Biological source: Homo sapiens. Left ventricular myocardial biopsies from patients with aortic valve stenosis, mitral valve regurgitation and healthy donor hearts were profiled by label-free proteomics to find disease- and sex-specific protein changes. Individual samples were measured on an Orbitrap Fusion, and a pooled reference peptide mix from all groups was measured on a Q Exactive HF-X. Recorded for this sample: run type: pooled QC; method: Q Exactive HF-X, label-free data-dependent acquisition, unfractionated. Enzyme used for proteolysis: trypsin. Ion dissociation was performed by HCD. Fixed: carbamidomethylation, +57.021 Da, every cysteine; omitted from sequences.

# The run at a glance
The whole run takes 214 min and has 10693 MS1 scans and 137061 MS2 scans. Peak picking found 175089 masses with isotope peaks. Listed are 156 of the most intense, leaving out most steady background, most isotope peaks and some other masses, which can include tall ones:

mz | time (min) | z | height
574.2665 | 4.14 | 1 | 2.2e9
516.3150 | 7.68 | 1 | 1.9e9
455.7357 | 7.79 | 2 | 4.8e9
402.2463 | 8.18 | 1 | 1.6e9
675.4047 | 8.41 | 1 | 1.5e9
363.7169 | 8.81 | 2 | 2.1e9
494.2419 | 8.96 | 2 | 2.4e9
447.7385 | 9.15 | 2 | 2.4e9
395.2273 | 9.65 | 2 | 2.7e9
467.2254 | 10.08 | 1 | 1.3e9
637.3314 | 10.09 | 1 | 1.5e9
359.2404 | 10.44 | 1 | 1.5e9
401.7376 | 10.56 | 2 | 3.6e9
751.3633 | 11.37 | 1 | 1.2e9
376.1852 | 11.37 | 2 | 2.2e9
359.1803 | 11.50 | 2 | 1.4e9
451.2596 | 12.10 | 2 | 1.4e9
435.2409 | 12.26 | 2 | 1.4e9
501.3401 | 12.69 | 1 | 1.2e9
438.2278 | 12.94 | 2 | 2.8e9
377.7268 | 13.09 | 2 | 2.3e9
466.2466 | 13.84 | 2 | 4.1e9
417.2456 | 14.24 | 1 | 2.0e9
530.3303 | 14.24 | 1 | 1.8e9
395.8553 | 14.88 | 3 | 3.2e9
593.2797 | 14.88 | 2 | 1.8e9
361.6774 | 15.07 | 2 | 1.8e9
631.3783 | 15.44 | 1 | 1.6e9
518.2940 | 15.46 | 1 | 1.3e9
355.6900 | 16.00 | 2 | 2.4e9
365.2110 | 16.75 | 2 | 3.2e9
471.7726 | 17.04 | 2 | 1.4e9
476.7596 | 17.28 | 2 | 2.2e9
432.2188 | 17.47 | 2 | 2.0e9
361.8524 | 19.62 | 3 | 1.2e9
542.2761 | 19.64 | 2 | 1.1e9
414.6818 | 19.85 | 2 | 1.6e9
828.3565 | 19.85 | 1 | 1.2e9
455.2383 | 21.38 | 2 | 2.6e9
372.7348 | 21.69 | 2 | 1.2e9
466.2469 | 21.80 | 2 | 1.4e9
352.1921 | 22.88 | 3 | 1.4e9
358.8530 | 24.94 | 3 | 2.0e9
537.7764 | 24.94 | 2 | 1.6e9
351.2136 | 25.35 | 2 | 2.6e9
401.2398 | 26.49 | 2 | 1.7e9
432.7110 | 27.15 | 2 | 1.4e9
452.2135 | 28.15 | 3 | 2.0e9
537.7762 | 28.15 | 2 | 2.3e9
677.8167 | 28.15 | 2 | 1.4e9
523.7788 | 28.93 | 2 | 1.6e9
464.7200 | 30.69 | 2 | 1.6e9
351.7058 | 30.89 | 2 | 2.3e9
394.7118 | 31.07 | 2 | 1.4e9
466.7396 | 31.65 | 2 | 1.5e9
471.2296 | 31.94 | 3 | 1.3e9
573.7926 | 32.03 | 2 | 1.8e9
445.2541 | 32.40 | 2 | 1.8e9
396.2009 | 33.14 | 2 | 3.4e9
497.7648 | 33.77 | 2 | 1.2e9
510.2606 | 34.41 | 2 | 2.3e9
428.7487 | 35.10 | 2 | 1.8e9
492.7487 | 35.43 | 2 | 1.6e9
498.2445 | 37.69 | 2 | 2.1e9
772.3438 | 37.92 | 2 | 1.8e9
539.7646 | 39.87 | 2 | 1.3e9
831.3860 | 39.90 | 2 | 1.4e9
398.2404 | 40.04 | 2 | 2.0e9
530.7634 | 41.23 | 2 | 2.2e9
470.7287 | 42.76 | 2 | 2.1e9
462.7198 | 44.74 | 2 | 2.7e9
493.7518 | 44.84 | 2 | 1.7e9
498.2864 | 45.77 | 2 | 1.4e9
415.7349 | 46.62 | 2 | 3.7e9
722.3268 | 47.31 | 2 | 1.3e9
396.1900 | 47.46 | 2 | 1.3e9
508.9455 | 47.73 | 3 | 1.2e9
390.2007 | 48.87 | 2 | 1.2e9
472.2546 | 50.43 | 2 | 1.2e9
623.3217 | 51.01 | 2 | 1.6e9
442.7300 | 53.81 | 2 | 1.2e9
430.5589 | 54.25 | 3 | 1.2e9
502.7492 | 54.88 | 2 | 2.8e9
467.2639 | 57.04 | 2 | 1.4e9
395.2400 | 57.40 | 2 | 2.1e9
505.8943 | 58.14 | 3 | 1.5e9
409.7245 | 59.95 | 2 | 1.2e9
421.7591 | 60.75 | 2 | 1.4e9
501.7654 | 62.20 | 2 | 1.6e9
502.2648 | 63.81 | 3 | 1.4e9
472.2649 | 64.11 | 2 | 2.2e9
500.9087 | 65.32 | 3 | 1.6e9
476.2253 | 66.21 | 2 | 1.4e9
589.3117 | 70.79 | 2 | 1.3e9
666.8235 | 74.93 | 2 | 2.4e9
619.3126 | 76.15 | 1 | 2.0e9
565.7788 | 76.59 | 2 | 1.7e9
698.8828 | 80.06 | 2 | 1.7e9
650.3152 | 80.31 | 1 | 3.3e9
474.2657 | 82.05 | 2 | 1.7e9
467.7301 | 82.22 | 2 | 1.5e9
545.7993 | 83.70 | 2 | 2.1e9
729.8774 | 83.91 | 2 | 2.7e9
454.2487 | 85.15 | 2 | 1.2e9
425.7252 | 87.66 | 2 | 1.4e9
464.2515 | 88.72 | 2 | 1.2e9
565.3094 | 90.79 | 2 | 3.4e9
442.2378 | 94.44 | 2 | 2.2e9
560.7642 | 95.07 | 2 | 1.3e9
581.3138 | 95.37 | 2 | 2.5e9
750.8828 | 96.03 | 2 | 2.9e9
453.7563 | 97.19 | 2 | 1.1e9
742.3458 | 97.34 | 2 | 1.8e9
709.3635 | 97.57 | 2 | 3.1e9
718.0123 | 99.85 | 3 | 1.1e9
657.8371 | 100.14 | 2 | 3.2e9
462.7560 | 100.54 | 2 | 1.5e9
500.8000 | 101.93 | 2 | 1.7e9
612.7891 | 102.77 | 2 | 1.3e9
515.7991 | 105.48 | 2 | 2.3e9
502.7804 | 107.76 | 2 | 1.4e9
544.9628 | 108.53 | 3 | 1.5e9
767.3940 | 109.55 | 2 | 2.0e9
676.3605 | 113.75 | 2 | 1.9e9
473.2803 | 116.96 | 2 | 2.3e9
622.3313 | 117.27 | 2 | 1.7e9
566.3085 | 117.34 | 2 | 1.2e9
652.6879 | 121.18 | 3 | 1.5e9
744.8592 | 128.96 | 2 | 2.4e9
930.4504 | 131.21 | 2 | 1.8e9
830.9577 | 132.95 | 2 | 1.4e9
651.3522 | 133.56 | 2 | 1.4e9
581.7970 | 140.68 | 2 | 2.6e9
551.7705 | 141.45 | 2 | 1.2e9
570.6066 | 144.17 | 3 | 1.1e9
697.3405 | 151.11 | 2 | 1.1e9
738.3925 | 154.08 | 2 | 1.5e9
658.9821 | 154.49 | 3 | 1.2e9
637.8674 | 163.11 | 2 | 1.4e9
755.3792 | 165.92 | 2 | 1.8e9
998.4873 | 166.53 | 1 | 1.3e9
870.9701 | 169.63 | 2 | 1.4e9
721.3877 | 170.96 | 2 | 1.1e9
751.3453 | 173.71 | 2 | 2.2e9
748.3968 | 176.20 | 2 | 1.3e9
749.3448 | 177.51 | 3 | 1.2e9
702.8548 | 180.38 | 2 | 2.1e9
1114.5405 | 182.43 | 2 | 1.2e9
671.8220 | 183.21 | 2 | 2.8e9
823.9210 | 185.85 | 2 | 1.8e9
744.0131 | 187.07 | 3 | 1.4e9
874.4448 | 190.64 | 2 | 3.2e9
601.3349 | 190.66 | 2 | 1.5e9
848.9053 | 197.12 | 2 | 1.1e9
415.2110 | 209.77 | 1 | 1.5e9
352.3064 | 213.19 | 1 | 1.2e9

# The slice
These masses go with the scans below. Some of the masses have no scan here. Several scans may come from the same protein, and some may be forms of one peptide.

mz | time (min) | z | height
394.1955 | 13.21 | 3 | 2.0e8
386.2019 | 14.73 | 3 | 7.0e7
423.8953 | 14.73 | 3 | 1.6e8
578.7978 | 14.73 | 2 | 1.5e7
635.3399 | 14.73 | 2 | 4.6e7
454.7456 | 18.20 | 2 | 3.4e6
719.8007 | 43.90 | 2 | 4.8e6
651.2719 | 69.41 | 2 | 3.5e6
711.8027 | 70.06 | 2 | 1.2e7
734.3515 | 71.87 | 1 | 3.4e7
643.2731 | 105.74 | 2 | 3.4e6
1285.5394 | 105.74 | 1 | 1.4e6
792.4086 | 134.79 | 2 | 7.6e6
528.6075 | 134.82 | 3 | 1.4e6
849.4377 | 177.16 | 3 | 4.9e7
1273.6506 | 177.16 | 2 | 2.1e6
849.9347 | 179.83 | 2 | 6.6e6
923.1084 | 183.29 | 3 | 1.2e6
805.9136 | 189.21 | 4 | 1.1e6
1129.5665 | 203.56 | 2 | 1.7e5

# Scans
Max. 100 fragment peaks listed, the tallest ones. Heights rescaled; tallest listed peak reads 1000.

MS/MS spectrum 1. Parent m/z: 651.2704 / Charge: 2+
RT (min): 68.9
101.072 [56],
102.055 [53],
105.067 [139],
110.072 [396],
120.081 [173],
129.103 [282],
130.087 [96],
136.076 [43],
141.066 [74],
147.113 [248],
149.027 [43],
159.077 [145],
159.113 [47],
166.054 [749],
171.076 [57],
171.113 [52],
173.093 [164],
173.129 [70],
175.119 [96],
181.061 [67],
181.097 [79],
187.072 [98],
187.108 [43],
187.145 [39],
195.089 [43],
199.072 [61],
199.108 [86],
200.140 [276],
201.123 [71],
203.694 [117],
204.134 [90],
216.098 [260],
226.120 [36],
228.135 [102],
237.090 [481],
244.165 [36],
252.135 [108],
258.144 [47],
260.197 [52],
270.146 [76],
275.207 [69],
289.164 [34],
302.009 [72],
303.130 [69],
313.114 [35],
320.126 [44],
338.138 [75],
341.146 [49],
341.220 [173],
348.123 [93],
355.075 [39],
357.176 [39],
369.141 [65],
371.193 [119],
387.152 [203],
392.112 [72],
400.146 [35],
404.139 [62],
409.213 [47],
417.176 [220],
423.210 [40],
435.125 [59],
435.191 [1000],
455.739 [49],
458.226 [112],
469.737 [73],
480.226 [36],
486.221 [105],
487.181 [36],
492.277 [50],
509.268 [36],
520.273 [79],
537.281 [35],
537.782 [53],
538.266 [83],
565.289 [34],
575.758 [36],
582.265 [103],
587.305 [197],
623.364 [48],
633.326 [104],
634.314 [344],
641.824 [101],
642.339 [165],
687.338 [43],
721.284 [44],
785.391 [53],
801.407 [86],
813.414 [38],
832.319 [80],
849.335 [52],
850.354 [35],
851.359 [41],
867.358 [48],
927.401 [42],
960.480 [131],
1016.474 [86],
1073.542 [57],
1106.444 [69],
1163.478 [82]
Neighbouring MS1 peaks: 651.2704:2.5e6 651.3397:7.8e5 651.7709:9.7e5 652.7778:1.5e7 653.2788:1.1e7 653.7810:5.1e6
Fragment assignments:
y1+ +M[Oxidation] 166.054
y2+ +A 237.090
y3+ +T 338.138
y4+ +P 435.191
y5+ +F 582.265
b2+ +SQ 216.098
b3+ +S 303.130
y1-CH4SO+ 102.055
y2-CH4SO+ 173.093
y3-H2O+ 320.126
y4-CH4SO+ 371.193
y4-H2O+ 417.176
b2-NH3+ 199.072
b5-NH3+ 487.181
b8-H2O+ 849.335
int(PTA-H2O) 252.135
int(PTA) 270.146
int(SSND) 404.139
immonium Q 101.072
immonium F 120.081
Candidate: SQSSNDTFPTAM[Oxidation] (confidence 0.99)
From: Fumarate hydratase, mitochondrial (FH, P07954)

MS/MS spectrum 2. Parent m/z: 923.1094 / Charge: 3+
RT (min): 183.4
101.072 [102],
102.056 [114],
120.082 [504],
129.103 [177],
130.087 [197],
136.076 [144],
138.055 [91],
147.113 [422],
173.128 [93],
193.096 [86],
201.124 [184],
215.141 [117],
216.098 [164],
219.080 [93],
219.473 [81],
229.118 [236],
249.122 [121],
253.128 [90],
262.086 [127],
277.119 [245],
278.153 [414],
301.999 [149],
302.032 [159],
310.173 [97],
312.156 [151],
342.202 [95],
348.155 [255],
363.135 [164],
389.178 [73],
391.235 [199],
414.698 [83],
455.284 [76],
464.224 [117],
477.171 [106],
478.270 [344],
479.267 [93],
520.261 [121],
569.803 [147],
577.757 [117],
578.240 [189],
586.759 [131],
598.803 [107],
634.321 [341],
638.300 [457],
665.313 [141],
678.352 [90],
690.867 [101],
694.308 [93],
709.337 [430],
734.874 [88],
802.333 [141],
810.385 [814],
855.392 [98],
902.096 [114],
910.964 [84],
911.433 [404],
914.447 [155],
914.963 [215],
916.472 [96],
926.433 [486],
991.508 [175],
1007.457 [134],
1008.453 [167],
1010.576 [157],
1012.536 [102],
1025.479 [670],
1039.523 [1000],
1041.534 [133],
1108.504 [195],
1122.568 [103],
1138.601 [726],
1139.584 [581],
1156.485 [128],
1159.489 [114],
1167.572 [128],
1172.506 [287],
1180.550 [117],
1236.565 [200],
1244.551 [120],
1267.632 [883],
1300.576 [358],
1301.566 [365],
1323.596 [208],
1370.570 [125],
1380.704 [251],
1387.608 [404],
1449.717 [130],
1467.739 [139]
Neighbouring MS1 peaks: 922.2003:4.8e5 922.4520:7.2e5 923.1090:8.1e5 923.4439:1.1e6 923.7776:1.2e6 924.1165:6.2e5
Fragment assignments:
y1+ +K 147.113
y2+ +M 278.153
y3+ +L 391.235
y4+ +S 478.270
y5+ +C 638.300
y6+ +A 709.337
y7+ +T 810.385
y8+ +T 911.433
y9+ +N 1025.479
y10+ +M[Oxidation] 1172.506
y10++ 586.759
y12+ +GA 1300.576
y13+ +S 1387.608
y13++ 694.308
b2+ +FE 277.119
b3+ +A 348.155
b8+ 855.392
b9+ +A 926.433
b10+ +L 1039.523
b10++ 520.261
b11+ +V 1138.601
b11++ 569.803
b12+ +E 1267.632
b12++ 634.321
b13+ +L 1380.704
b13++ 690.867
b14+ +S 1467.739
y1-H2O+ 129.103
y1-NH3+ 130.087
y9-H2O+ 1007.457
y9-NH3+ 1008.453
y10-H2O++ 577.757
y10-NH3++ 578.240
y13-CH4SO+ 1323.596
y13-NH3+ 1370.570
b14-H2O+ 1449.717
b23-NH3++ 1180.550
b24-H2O++ 1236.565
a2+ 249.122
int(LS-CO) 173.128
int(LS) 201.124
int(NT) 216.098
int(AM[Oxidation]) 219.080
int(VE) 229.118
int(M[Oxidation]N) 262.086
int(LVE) 342.202
int(M[Oxidation]NT) 363.135
int(LVEL) 455.284
immonium E 102.056
immonium F 120.082
Candidate: FEALAAHDALVELSGAM[Oxidation]NTTACSLMK (confidence 0.99)
From: Fumarate hydratase, mitochondrial (FH, P07954)

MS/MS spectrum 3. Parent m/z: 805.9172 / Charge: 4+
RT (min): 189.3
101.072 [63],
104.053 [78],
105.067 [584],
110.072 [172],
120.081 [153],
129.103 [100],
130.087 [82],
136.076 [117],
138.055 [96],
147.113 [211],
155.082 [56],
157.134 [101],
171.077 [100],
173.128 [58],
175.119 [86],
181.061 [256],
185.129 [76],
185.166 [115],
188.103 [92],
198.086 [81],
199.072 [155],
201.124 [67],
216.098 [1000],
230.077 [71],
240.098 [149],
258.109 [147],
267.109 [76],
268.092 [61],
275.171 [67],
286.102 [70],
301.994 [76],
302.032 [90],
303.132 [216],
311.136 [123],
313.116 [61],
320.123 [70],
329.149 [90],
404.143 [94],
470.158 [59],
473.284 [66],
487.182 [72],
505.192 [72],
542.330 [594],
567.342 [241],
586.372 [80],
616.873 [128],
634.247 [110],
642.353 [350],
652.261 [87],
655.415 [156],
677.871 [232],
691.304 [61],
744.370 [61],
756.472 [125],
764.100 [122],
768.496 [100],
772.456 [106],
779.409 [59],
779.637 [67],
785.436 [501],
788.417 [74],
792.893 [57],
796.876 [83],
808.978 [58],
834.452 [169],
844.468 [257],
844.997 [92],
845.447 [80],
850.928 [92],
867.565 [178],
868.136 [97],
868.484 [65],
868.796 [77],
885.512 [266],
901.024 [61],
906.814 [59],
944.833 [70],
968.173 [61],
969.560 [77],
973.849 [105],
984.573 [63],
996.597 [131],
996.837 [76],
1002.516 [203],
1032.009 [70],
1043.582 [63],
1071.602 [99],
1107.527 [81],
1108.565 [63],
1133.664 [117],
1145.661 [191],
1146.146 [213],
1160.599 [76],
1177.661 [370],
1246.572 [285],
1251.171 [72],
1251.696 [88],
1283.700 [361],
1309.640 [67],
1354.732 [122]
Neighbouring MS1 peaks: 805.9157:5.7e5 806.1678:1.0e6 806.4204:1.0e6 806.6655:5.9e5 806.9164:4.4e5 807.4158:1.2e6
Fragment assignments:
y1+ +K 147.113
y2+ +Q 275.171
y5+ +PGL 542.330
y6+ +L 655.415
y7+ +L 768.496
y8+ +V 867.565
y9+ +E 996.597
y10+ +H 1133.664
y10++ 567.342
y11++ +V 616.873
y15++ 808.978
y17++ +IA 901.024
y18++ +H 969.560
y22++ 1177.661
y22+++ 785.436
y23++ +F 1251.171
y23+++ 834.452
y24+++ +T 868.136
y28+++ 1002.516
b2+ +SQ 216.098
b3+ +S 303.132
y1-H2O+ 129.103
y1-NH3+ 130.087
b2-H2O+ 198.086
b2-NH3+ 199.072
b3-NH3+ 286.102
b5-NH3+ 487.182
a2+ 188.103
int(PG) 155.082
int(IA-CO) 157.134
int(IA) 185.129
int(ND) 230.077
int(HE) 267.109
int(SSND) 404.143
immonium Q 101.072
immonium M 104.053
immonium H 110.072
immonium F 120.081
Candidate: SQSSNDTFPTAM[Oxidation]HIAAAIEVHEVLLPGLQK (confidence 0.99)
From: Fumarate hydratase, mitochondrial (FH, P07954)

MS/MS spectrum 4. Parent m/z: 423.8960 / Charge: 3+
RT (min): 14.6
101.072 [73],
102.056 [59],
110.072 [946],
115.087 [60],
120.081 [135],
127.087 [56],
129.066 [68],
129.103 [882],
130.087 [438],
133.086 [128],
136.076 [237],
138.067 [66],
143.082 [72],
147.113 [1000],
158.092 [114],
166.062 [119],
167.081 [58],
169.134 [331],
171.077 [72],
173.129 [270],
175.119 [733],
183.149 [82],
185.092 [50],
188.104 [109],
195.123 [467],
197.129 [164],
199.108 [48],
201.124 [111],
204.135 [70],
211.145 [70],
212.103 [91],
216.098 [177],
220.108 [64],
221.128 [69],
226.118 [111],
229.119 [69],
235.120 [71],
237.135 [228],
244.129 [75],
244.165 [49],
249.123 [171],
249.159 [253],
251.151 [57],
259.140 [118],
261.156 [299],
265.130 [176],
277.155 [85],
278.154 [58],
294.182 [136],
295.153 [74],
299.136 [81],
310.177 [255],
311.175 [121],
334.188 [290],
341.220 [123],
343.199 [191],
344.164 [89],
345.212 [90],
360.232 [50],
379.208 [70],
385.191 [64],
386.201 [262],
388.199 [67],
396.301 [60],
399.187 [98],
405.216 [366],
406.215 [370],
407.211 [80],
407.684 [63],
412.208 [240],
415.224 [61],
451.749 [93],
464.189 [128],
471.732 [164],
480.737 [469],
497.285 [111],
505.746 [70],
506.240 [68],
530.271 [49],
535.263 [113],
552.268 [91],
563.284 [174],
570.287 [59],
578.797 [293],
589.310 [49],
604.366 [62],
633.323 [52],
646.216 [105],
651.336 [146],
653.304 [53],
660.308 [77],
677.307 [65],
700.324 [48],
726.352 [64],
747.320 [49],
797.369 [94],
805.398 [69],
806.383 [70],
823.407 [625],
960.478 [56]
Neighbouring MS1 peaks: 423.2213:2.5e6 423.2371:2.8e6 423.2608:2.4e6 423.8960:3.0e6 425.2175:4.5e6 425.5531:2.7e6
Fragment assignments:
y1+ +K 147.113
y2+ +N 261.156
y4+ +HV 497.285
y6+ +ND 726.352
y7+ +P 823.407
y7++ 412.208
y8+ +H 960.478
y8++ 480.737
y9++ +V 530.271
y10++ +P 578.797
y10+++ 386.201
b2+ +IP 211.145
y1-H2O+ 129.103
y1-NH3+ 130.087
y2-NH3+ 244.129
y3-NH3+ 343.199
y7-H2O+ 805.398
y7-NH3+ 806.383
y8-H2O++ 471.732
y10-NH3++ 570.287
a2+ 183.149
int(PVH) 334.188
int(HPND) 464.189
int(PVHPND) 660.308
int(PNDHVN) 677.307
immonium H 110.072
Candidate: IPVHPNDHVNK (confidence 0.99)
From: Fumarate hydratase, mitochondrial (FH, P07954)

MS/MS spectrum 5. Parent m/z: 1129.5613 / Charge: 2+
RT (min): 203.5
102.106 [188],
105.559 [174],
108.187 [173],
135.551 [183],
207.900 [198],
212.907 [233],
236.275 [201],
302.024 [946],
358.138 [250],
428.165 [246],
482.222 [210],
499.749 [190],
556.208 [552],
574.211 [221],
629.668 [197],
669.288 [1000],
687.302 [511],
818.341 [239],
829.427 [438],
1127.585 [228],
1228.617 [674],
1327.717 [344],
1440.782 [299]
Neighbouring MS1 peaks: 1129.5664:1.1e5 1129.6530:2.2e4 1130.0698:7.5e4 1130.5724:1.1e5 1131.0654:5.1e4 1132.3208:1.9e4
Fragment assignments:
y4+ 482.222
y7+ +PHI 829.427
y10+ +ALN 1127.585
y11+ +T 1228.617
y12+ +V 1327.717
y13+ +L 1440.782
b3+ +LM[Oxidation]N[Ammonia-loss] 358.138
b5+ +ES 574.211
b6+ +L 687.302
b7+ +M 818.341
b5-H2O+ 556.208
b6-H2O+ 669.288
Candidate: LM[Oxidation]N[Ammonia-loss]ESLMLVTALNPHIGYDK (confidence 0.40)
From: Fumarate hydratase, mitochondrial (FH, P07954), if the peptide is right

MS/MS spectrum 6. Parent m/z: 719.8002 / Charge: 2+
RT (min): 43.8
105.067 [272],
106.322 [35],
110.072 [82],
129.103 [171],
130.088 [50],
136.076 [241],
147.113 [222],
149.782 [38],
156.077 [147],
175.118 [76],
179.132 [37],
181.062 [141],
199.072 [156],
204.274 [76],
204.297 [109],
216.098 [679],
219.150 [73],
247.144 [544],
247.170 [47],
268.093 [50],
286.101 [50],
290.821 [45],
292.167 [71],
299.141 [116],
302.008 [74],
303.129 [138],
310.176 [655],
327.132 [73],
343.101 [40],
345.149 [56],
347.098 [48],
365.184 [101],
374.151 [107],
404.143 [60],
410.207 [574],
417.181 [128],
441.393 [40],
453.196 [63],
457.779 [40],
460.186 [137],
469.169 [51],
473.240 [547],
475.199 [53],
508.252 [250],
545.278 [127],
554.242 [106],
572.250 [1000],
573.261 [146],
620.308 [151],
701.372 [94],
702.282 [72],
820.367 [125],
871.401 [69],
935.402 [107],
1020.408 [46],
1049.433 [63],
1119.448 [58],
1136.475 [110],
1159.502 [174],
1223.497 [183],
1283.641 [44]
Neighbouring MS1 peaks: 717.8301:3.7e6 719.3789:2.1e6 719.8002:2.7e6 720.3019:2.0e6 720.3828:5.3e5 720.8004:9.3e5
Relative to scan 1, this peptide measures about 137.06 Da heavier. Recurring here: that scan's b2+ and b3+. Moved by the same mass: scan 1's y2+ to 374.151 (y3+ here), y3+ to 475.199 (y4+ here), y4+ to 572.250 (y5+ here).
Fragment assignments:
y1+ +H 156.077
y3+ +AM[Oxidation] 374.151
y4+ +T 475.199
y5+ +P 572.250
y7+ +TF 820.367
y8+ +D 935.402
y9+ +N 1049.433
y11+ +SS 1223.497
b2+ +SQ 216.098
b3+ +S 303.129
b11+ 1136.475
y5-CH4SO+ 508.252
y5-H2O+ 554.242
y8-CH4SO+ 871.401
y11-CH4SO+ 1159.502
b2-NH3+ 199.072
b3-NH3+ 286.101
b11-NH3+ 1119.448
int(SSND) 404.143
int(PTAM[Oxidation]) 417.181
immonium H 110.072
Candidate: SQSSNDTFPTAM[Oxidation]H (confidence 0.99)
From: Fumarate hydratase, mitochondrial (FH, P07954)

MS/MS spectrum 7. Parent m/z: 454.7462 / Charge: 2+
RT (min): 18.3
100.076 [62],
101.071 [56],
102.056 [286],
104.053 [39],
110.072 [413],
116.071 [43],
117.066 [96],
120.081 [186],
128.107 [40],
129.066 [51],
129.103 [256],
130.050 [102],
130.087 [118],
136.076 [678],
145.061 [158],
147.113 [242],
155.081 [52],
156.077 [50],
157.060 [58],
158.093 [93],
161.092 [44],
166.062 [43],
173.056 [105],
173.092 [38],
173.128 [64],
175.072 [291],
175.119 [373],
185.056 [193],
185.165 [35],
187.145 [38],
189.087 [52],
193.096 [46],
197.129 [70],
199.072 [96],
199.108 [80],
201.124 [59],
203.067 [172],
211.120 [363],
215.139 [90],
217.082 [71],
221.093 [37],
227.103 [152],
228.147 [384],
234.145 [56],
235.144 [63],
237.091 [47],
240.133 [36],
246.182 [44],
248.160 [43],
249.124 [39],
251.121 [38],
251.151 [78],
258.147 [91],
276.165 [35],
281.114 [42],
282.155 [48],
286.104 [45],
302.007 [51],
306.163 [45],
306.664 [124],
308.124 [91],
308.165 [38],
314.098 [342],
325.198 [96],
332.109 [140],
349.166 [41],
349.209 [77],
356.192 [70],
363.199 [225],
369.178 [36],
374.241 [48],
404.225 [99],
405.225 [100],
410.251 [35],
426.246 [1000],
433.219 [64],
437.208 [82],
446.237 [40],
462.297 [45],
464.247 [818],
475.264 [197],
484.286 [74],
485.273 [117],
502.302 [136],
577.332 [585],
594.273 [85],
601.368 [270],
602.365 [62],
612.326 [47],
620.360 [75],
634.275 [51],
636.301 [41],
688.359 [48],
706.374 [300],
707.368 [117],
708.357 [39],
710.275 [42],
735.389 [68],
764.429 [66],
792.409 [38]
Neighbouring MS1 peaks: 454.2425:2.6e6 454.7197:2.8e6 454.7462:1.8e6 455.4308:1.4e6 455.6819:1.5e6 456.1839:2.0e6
Fragment assignments:
y1+ +K 147.113
y2+ +V 246.182
y3+ +Q 374.241
y4+ +Q 502.302
y5+ +V 601.368
y6+ +Y 764.429
b2+ +SG 145.061
b3+ +Y 308.124
y1-H2O+ 129.103
y1-NH3+ 130.087
y4-H2O+ 484.286
y4-NH3+ 485.273
a2+ 117.066
precursor-NH3++ 446.237
immonium Q 101.071
immonium Y 136.076
Candidate: SGYVQQVK (confidence 0.90)
From: Fumarate hydratase, mitochondrial (FH, P07954)

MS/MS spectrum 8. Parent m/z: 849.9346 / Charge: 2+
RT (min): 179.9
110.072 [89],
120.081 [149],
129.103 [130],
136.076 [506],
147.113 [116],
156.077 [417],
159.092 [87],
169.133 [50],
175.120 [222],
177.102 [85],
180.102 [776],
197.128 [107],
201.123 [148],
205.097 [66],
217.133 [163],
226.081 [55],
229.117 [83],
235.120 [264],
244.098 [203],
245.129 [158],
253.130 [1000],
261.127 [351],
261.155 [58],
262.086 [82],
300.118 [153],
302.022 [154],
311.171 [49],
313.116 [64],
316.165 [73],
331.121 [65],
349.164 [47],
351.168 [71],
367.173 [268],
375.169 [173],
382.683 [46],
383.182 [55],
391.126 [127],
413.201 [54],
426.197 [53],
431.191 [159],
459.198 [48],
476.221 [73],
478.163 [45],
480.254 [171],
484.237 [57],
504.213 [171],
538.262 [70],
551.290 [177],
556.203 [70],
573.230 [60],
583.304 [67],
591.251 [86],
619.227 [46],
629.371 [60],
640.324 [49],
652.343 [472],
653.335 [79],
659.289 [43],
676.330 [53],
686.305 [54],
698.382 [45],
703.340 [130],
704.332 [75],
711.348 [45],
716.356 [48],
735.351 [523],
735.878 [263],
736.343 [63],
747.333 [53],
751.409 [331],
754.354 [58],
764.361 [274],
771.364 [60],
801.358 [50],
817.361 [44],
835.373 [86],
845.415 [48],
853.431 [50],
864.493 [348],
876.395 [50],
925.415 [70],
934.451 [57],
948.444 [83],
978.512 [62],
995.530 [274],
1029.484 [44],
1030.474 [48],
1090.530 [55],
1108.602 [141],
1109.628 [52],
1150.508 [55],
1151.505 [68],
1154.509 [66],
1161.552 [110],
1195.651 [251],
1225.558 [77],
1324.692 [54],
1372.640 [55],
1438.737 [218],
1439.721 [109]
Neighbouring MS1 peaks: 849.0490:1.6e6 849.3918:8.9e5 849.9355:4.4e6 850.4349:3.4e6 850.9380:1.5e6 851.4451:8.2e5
Fragment assignments:
y1+ +H 156.077
y2+ +P 253.130
y3+ +N 367.173
y4+ +L 480.254
y5+ +A 551.290
y6+ +T 652.343
y7+ +V 751.409
y8+ +L 864.493
y9+ +M 995.530
y11+ +SL 1195.651
y12+ +E 1324.692
y13+ +N 1438.737
b2+ +LM[Oxidation] 261.127
b3+ +N 375.169
b4+ +E 504.213
b5+ +S 591.251
b6+ +L 704.332
b7+ +M 835.373
b8+ +L 948.444
y2-H2O+ 235.120
y3-H2O+ 349.164
y9-NH3+ 978.512
b2-CH4SO+ 197.128
b3-CH4SO+ 311.171
b5-H2O+ 573.230
b7-H2O+ 817.361
a4+ 476.221
a6+ 676.330
int(SL) 201.123
int(M[Oxidation]N) 262.086
int(M[Oxidation]NE) 391.126
int(M[Oxidation]NES) 478.163
immonium H 110.072
Candidate: LM[Oxidation]NESLMLVTALNPH (confidence 0.99)
From: Fumarate hydratase, mitochondrial (FH, P07954)

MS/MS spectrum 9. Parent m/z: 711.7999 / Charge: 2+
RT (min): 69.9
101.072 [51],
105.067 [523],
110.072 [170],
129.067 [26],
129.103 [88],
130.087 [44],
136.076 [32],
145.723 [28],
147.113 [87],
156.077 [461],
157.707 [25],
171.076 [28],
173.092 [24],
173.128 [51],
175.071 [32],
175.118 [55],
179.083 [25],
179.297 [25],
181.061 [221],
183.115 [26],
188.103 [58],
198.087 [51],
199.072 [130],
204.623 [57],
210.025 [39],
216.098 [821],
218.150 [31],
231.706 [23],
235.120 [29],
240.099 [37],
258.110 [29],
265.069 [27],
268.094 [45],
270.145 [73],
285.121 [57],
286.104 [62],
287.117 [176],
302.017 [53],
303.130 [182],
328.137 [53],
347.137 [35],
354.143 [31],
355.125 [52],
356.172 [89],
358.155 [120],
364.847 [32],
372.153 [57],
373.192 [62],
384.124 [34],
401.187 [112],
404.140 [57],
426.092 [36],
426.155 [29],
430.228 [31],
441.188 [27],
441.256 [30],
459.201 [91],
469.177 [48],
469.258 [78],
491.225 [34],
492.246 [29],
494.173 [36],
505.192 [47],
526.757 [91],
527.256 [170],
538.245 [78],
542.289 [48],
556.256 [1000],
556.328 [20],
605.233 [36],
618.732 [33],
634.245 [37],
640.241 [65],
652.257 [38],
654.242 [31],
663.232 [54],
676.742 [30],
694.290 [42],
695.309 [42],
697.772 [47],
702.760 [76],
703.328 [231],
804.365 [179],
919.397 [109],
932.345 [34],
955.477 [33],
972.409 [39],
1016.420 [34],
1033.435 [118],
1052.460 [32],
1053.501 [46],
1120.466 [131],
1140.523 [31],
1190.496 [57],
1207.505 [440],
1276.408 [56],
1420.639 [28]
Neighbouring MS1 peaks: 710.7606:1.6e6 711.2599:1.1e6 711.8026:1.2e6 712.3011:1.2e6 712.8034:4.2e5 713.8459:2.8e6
Compared with scan 6, this peptide measures about 16.00 Da lighter. Recurring here: that scan's b2+, b3+ and y1+. Moved by the same mass: scan 6's y3+ to 358.155, y4+ to 459.201, y5+ to 556.256, y7+ to 804.365, y8+ to 919.397.
Fragment assignments:
y1+ +H 156.077
y2+ +M 287.117
y3+ +A 358.155
y4+ +T 459.201
y5+ +P 556.256
y6+ +F 703.328
y7+ +T 804.365
y8+ +D 919.397
y9+ +N 1033.435
y10+ +S 1120.466
y11+ +S 1207.505
b2+ +SQ 216.098
b3+ +S 303.130
y4-H2O+ 441.188
y5-H2O+ 538.245
y9-NH3+ 1016.420
y11-NH3+ 1190.496
b2-H2O+ 198.087
b2-NH3+ 199.072
b3-H2O+ 285.121
b3-NH3+ 286.104
b4-H2O+ 372.153
a2+ 188.103
int(TA) 173.092
int(SS) 175.071
int(PTA) 270.145
int(PTAM) 401.187
int(SSND) 404.140
immonium Q 101.072
immonium H 110.072
Candidate: SQSSNDTFPTAMH (confidence 0.99)
From: Fumarate hydratase, mitochondrial (FH, P07954)

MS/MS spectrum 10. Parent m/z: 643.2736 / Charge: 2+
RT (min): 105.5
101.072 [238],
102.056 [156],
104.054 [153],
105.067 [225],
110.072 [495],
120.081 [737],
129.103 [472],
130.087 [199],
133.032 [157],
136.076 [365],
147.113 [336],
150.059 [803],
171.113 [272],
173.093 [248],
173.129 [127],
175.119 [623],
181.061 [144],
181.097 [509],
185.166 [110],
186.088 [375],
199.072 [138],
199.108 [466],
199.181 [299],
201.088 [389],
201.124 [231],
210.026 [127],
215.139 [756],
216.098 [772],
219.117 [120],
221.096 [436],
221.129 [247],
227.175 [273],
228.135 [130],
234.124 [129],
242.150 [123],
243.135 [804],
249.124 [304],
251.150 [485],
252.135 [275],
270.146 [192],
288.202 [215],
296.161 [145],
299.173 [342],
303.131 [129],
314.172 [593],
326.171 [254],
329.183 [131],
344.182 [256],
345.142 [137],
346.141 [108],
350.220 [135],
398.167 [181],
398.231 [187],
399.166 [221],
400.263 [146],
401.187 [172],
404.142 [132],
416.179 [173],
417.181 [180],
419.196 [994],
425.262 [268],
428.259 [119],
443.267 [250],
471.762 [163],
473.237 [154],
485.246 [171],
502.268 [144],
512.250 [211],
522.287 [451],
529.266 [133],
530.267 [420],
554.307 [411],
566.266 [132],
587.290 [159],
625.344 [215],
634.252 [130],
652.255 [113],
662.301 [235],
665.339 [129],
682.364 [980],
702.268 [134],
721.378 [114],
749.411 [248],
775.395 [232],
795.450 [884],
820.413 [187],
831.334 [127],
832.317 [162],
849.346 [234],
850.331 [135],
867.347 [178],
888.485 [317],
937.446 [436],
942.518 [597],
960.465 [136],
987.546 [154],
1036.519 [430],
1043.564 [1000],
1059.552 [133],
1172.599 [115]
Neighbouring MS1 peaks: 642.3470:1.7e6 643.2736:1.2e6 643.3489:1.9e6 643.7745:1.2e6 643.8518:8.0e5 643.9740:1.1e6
Against scan 1, the neutral mass is about 15.99 Da lighter. Recurring here: that scan's b2+ and b3+. Moved by the same mass: scan 1's y1+ to 150.059, y2+ to 221.096, y4+ to 419.196, y5+ to 566.266.
Fragment assignments:
y1+ +M 150.059
y2+ +A 221.096
y4+ +PT 419.196
y5+ +F 566.266
b2+ +SQ 216.098
b3+ +S 303.131
b8+ 867.347
y4-H2O+ 401.187
b2-NH3+ 199.072
b7-H2O+ 702.268
b8-H2O+ 849.346
b8-NH3+ 850.331
immonium Q 101.072
immonium M 104.054
immonium F 120.081
Candidate: SQSSNDTFPTAM (confidence 0.99)
From: Fumarate hydratase, mitochondrial (FH, P07954)

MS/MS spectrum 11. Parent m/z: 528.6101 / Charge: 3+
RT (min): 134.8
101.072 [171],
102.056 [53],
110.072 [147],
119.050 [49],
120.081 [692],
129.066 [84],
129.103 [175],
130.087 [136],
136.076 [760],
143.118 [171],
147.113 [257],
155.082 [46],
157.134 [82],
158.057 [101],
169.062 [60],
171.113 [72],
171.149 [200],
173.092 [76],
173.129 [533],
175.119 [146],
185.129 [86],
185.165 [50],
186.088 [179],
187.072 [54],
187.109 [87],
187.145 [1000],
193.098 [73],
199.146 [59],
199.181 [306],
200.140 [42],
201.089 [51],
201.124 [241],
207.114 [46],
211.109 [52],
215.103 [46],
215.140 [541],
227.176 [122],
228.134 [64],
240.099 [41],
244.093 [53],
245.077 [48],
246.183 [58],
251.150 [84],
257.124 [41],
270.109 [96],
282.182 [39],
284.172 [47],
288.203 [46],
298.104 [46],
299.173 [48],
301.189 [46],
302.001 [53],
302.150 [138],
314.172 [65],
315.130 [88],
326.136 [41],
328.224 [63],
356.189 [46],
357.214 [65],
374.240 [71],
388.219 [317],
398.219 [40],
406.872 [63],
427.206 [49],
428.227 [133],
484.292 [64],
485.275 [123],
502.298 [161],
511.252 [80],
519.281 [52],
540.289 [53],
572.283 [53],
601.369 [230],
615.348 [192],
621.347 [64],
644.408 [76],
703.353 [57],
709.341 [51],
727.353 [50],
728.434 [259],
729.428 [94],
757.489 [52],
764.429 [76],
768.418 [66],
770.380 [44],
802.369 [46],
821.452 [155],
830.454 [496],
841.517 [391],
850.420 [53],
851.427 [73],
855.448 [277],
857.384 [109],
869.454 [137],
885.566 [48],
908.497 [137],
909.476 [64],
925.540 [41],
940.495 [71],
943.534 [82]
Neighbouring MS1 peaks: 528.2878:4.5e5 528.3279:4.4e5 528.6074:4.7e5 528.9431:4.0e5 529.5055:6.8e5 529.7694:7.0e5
Compared with scan 7, the neutral mass is about 675.33 Da heavier. Recurring here: scan 7's y1+, y2+, y3+, y4+, y5+ and y6+.
Fragment assignments:
y1+ +K 147.113
y2+ +V 246.183
y3+ +Q 374.240
y4+ +Q 502.298
y5+ +V 601.369
y5++ 301.189
y6+ +Y 764.429
y7+ +G 821.452
y8+ +S 908.497
b2+ +TL 215.140
y1-H2O+ 129.103
y1-NH3+ 130.087
y3-NH3+ 357.214
y4-H2O+ 484.292
y4-NH3+ 485.275
y9-H2O++ 519.281
b5-H2O+ 511.252
b8-H2O+ 802.369
a2+ 187.145
int(LGQ) 299.173
int(GQE) 315.130
immonium Q 101.072
immonium E 102.056
immonium F 120.081
immonium Y 136.076
Candidate: TLGQEFSGYVQQVK (confidence 0.99)
From: Fumarate hydratase, mitochondrial (FH, P07954)

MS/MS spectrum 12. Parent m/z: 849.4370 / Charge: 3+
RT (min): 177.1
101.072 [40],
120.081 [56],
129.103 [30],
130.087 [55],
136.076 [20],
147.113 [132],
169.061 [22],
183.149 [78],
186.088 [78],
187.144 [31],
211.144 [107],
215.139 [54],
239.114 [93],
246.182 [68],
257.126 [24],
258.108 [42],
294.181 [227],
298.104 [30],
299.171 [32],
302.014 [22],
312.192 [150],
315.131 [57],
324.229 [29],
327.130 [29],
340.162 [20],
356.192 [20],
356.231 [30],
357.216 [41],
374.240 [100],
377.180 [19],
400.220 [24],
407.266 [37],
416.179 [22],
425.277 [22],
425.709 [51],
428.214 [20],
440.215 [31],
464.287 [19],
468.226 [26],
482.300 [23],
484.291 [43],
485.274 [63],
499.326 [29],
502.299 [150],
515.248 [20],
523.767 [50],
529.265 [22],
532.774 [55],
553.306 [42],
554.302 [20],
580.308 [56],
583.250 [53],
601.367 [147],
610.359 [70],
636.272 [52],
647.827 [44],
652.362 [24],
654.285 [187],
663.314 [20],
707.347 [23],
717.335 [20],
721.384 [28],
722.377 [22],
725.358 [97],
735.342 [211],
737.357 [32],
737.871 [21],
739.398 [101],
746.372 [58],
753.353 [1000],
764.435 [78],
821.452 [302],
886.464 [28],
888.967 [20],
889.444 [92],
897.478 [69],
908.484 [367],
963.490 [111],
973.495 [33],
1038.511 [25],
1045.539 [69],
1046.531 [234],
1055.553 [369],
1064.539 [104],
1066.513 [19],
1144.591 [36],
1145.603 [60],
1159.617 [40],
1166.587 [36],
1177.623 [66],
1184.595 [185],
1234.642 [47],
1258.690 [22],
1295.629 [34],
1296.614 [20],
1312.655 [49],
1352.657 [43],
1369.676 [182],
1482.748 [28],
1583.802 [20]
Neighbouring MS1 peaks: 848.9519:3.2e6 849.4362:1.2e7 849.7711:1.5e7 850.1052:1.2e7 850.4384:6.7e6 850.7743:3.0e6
Against scan 11, this peptide measures about 962.48 Da heavier. The peaks in common include scan 11's y1+, y2+, y3+, y4+, y5+, y6+, y7+ and y8+. Shifted by that mass: that scan's b2+ to 1177.623 (b11+ here).
Fragment assignments:
y1+ +K 147.113
y2+ +V 246.182
y3+ +Q 374.240
y4+ +Q 502.299
y5+ +V 601.367
y6+ +Y 764.435
y7+ +G 821.452
y8+ +S 908.484
y9+ +F 1055.553
y10+ +E 1184.595
y11+ +Q 1312.655
y12+ +G 1369.676
y13+ +L 1482.748
y14+ +T 1583.802
y16++ +PL 897.478
b2+ +TH 239.114
b3+ +T 340.162
b4+ +Q 468.226
b5+ +D 583.250
b6+ +A 654.285
b7+ +V 753.353
b7++ 377.180
b8++ +P 425.709
b9+ +L 963.490
b10+ +T 1064.539
b10++ 532.774
b11+ +L 1177.623
b12+ +G 1234.642
b14++ +QE 746.372
y1-H2O+ 129.103
y1-NH3+ 130.087
y3-H2O+ 356.231
y3-NH3+ 357.216
y4-H2O+ 484.291
y4-NH3+ 485.274
y10-H2O+ 1166.587
y11-NH3+ 1295.629
y11-H2O++ 647.827
y12-NH3+ 1352.657
y16-NH3++ 888.967
b6-H2O+ 636.272
b7-H2O+ 735.342
b10-H2O+ 1046.531
b10-H2O++ 523.767
b11-H2O+ 1159.617
b11-H2O++ 580.308
a7+ 725.358
int(PL-CO) 183.149
int(GQ) 186.088
int(LT-CO) 187.144
int(PL) 211.144
int(LT) 215.139
int(QQ) 257.126
int(QE) 258.108
int(LGQ) 299.171
int(PLT) 312.192
int(QDA) 315.131
int(VQQ) 356.192
int(TLGQ) 400.220
int(TQDA) 416.179
int(PLTL) 425.277
int(LGQE) 428.214
int(PLTLG) 482.300
int(PLTLGQ) 610.359
immonium Q 101.072
immonium F 120.081
immonium Y 136.076
Candidate: THTQDAVPLTLGQEFSGYVQQVK (confidence 0.99)
From: Fumarate hydratase, mitochondrial (FH, P07954)
Likely co-fragmented peptide: NDPLLVGVPASENPFK (2+, m/z 848.95): y2+ 294.181, b3+ 327.130, b4+ 440.215, y8+ 889.444, y10+ 1045.539

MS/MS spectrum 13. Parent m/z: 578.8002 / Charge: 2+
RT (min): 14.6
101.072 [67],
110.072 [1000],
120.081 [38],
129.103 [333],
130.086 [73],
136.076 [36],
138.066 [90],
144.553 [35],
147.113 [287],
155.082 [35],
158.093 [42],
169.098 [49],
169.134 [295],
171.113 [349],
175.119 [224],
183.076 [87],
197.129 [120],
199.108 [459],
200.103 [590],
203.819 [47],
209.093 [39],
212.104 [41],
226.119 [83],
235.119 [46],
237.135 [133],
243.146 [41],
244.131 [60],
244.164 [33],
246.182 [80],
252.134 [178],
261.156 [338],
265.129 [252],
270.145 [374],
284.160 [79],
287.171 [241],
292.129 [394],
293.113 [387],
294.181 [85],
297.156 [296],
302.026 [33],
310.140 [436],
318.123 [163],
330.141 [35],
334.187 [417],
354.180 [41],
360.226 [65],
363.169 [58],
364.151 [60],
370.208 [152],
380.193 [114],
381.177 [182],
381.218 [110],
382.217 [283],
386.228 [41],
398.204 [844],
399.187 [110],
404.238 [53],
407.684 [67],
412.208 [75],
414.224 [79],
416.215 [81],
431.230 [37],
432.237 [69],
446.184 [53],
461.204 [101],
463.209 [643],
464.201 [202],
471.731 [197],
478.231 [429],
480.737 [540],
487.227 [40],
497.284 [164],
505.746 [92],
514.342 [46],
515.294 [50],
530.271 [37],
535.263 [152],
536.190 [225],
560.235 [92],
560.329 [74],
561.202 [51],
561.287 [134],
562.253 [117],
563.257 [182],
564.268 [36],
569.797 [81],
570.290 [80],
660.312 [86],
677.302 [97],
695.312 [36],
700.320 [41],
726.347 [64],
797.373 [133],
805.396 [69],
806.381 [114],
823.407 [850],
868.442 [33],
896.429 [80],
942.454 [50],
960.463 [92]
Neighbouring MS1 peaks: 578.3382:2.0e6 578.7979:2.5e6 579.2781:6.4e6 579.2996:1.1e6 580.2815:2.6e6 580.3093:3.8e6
Against scan 4, this peptide measures about 113.08 Da lighter. The two peak together, so the shorter may have broken off the longer in the ion source. The peaks in common include scan 4's y2+, y4+, y6+, y7+, y7++, y8+, y8++ and y9++.
Fragment assignments:
y1+ +K 147.113
y2+ +N 261.156
y3+ +V 360.226
y4+ +H 497.284
y6+ +ND 726.347
y7+ +P 823.407
y7++ 412.208
y8+ +H 960.463
y8++ 480.737
y9++ +V 530.271
b2+ +PV 197.129
b3+ +H 334.187
b6+ +PND 660.312
b7+ +H 797.373
b7++ 399.187
b9++ +VN 505.746
y1-H2O+ 129.103
y1-NH3+ 130.086
y2-H2O+ 243.146
y2-NH3+ 244.131
y7-H2O+ 805.396
y7-NH3+ 806.381
y8-H2O+ 942.454
y8-H2O++ 471.731
a2+ 169.134
precursor-H2O++ 569.797
precursor-NH3++ 570.290
int(PNDHV) 563.257
int(PNDHVN) 677.302
immonium H 110.072
Candidate: PVHPNDHVNK (confidence 0.99)
From: Fumarate hydratase, mitochondrial (FH, P07954)

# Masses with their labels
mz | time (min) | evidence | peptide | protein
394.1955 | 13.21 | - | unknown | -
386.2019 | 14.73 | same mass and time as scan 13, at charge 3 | PVHPNDHVNK | FH
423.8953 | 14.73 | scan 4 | IPVHPNDHVNK | FH
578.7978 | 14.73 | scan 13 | PVHPNDHVNK | FH
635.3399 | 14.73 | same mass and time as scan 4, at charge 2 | IPVHPNDHVNK | FH
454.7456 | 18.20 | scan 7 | SGYVQQVK | FH
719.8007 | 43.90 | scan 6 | SQSSNDTFPTAM[Oxidation]H | FH
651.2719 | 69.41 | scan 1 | SQSSNDTFPTAM[Oxidation] | FH
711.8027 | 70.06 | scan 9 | SQSSNDTFPTAMH | FH
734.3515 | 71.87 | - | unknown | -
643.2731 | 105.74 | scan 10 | SQSSNDTFPTAM | FH
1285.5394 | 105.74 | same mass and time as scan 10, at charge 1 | SQSSNDTFPTAM | FH
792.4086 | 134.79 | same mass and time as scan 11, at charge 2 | TLGQEFSGYVQQVK | FH
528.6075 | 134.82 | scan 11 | TLGQEFSGYVQQVK | FH
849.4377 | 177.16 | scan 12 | THTQDAVPLTLGQEFSGYVQQVK | FH
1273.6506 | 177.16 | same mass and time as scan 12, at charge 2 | THTQDAVPLTLGQEFSGYVQQVK | FH
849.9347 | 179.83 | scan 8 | LM[Oxidation]NESLMLVTALNPH | FH
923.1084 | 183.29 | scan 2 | FEALAAHDALVELSGAM[Oxidation]NTTACSLMK | FH
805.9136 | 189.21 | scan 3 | SQSSNDTFPTAM[Oxidation]HIAAAIEVHEVLLPGLQK | FH
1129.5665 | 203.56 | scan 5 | LM[Oxidation]N[Ammonia-loss]ESLMLVTALNPHIGYDK (only a guess) | FH, if the peptide is right

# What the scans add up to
- Scans 1, 2, 3, 4, 6, 7, 8, 9, 10, 11, 12 and 13: 10 peptides of Fumarate hydratase, mitochondrial (FH, P07954). These scans cover residues 173-213, 234-256, 312-337 and 448-462 of its 510 residues. Scan 5 may belong here too.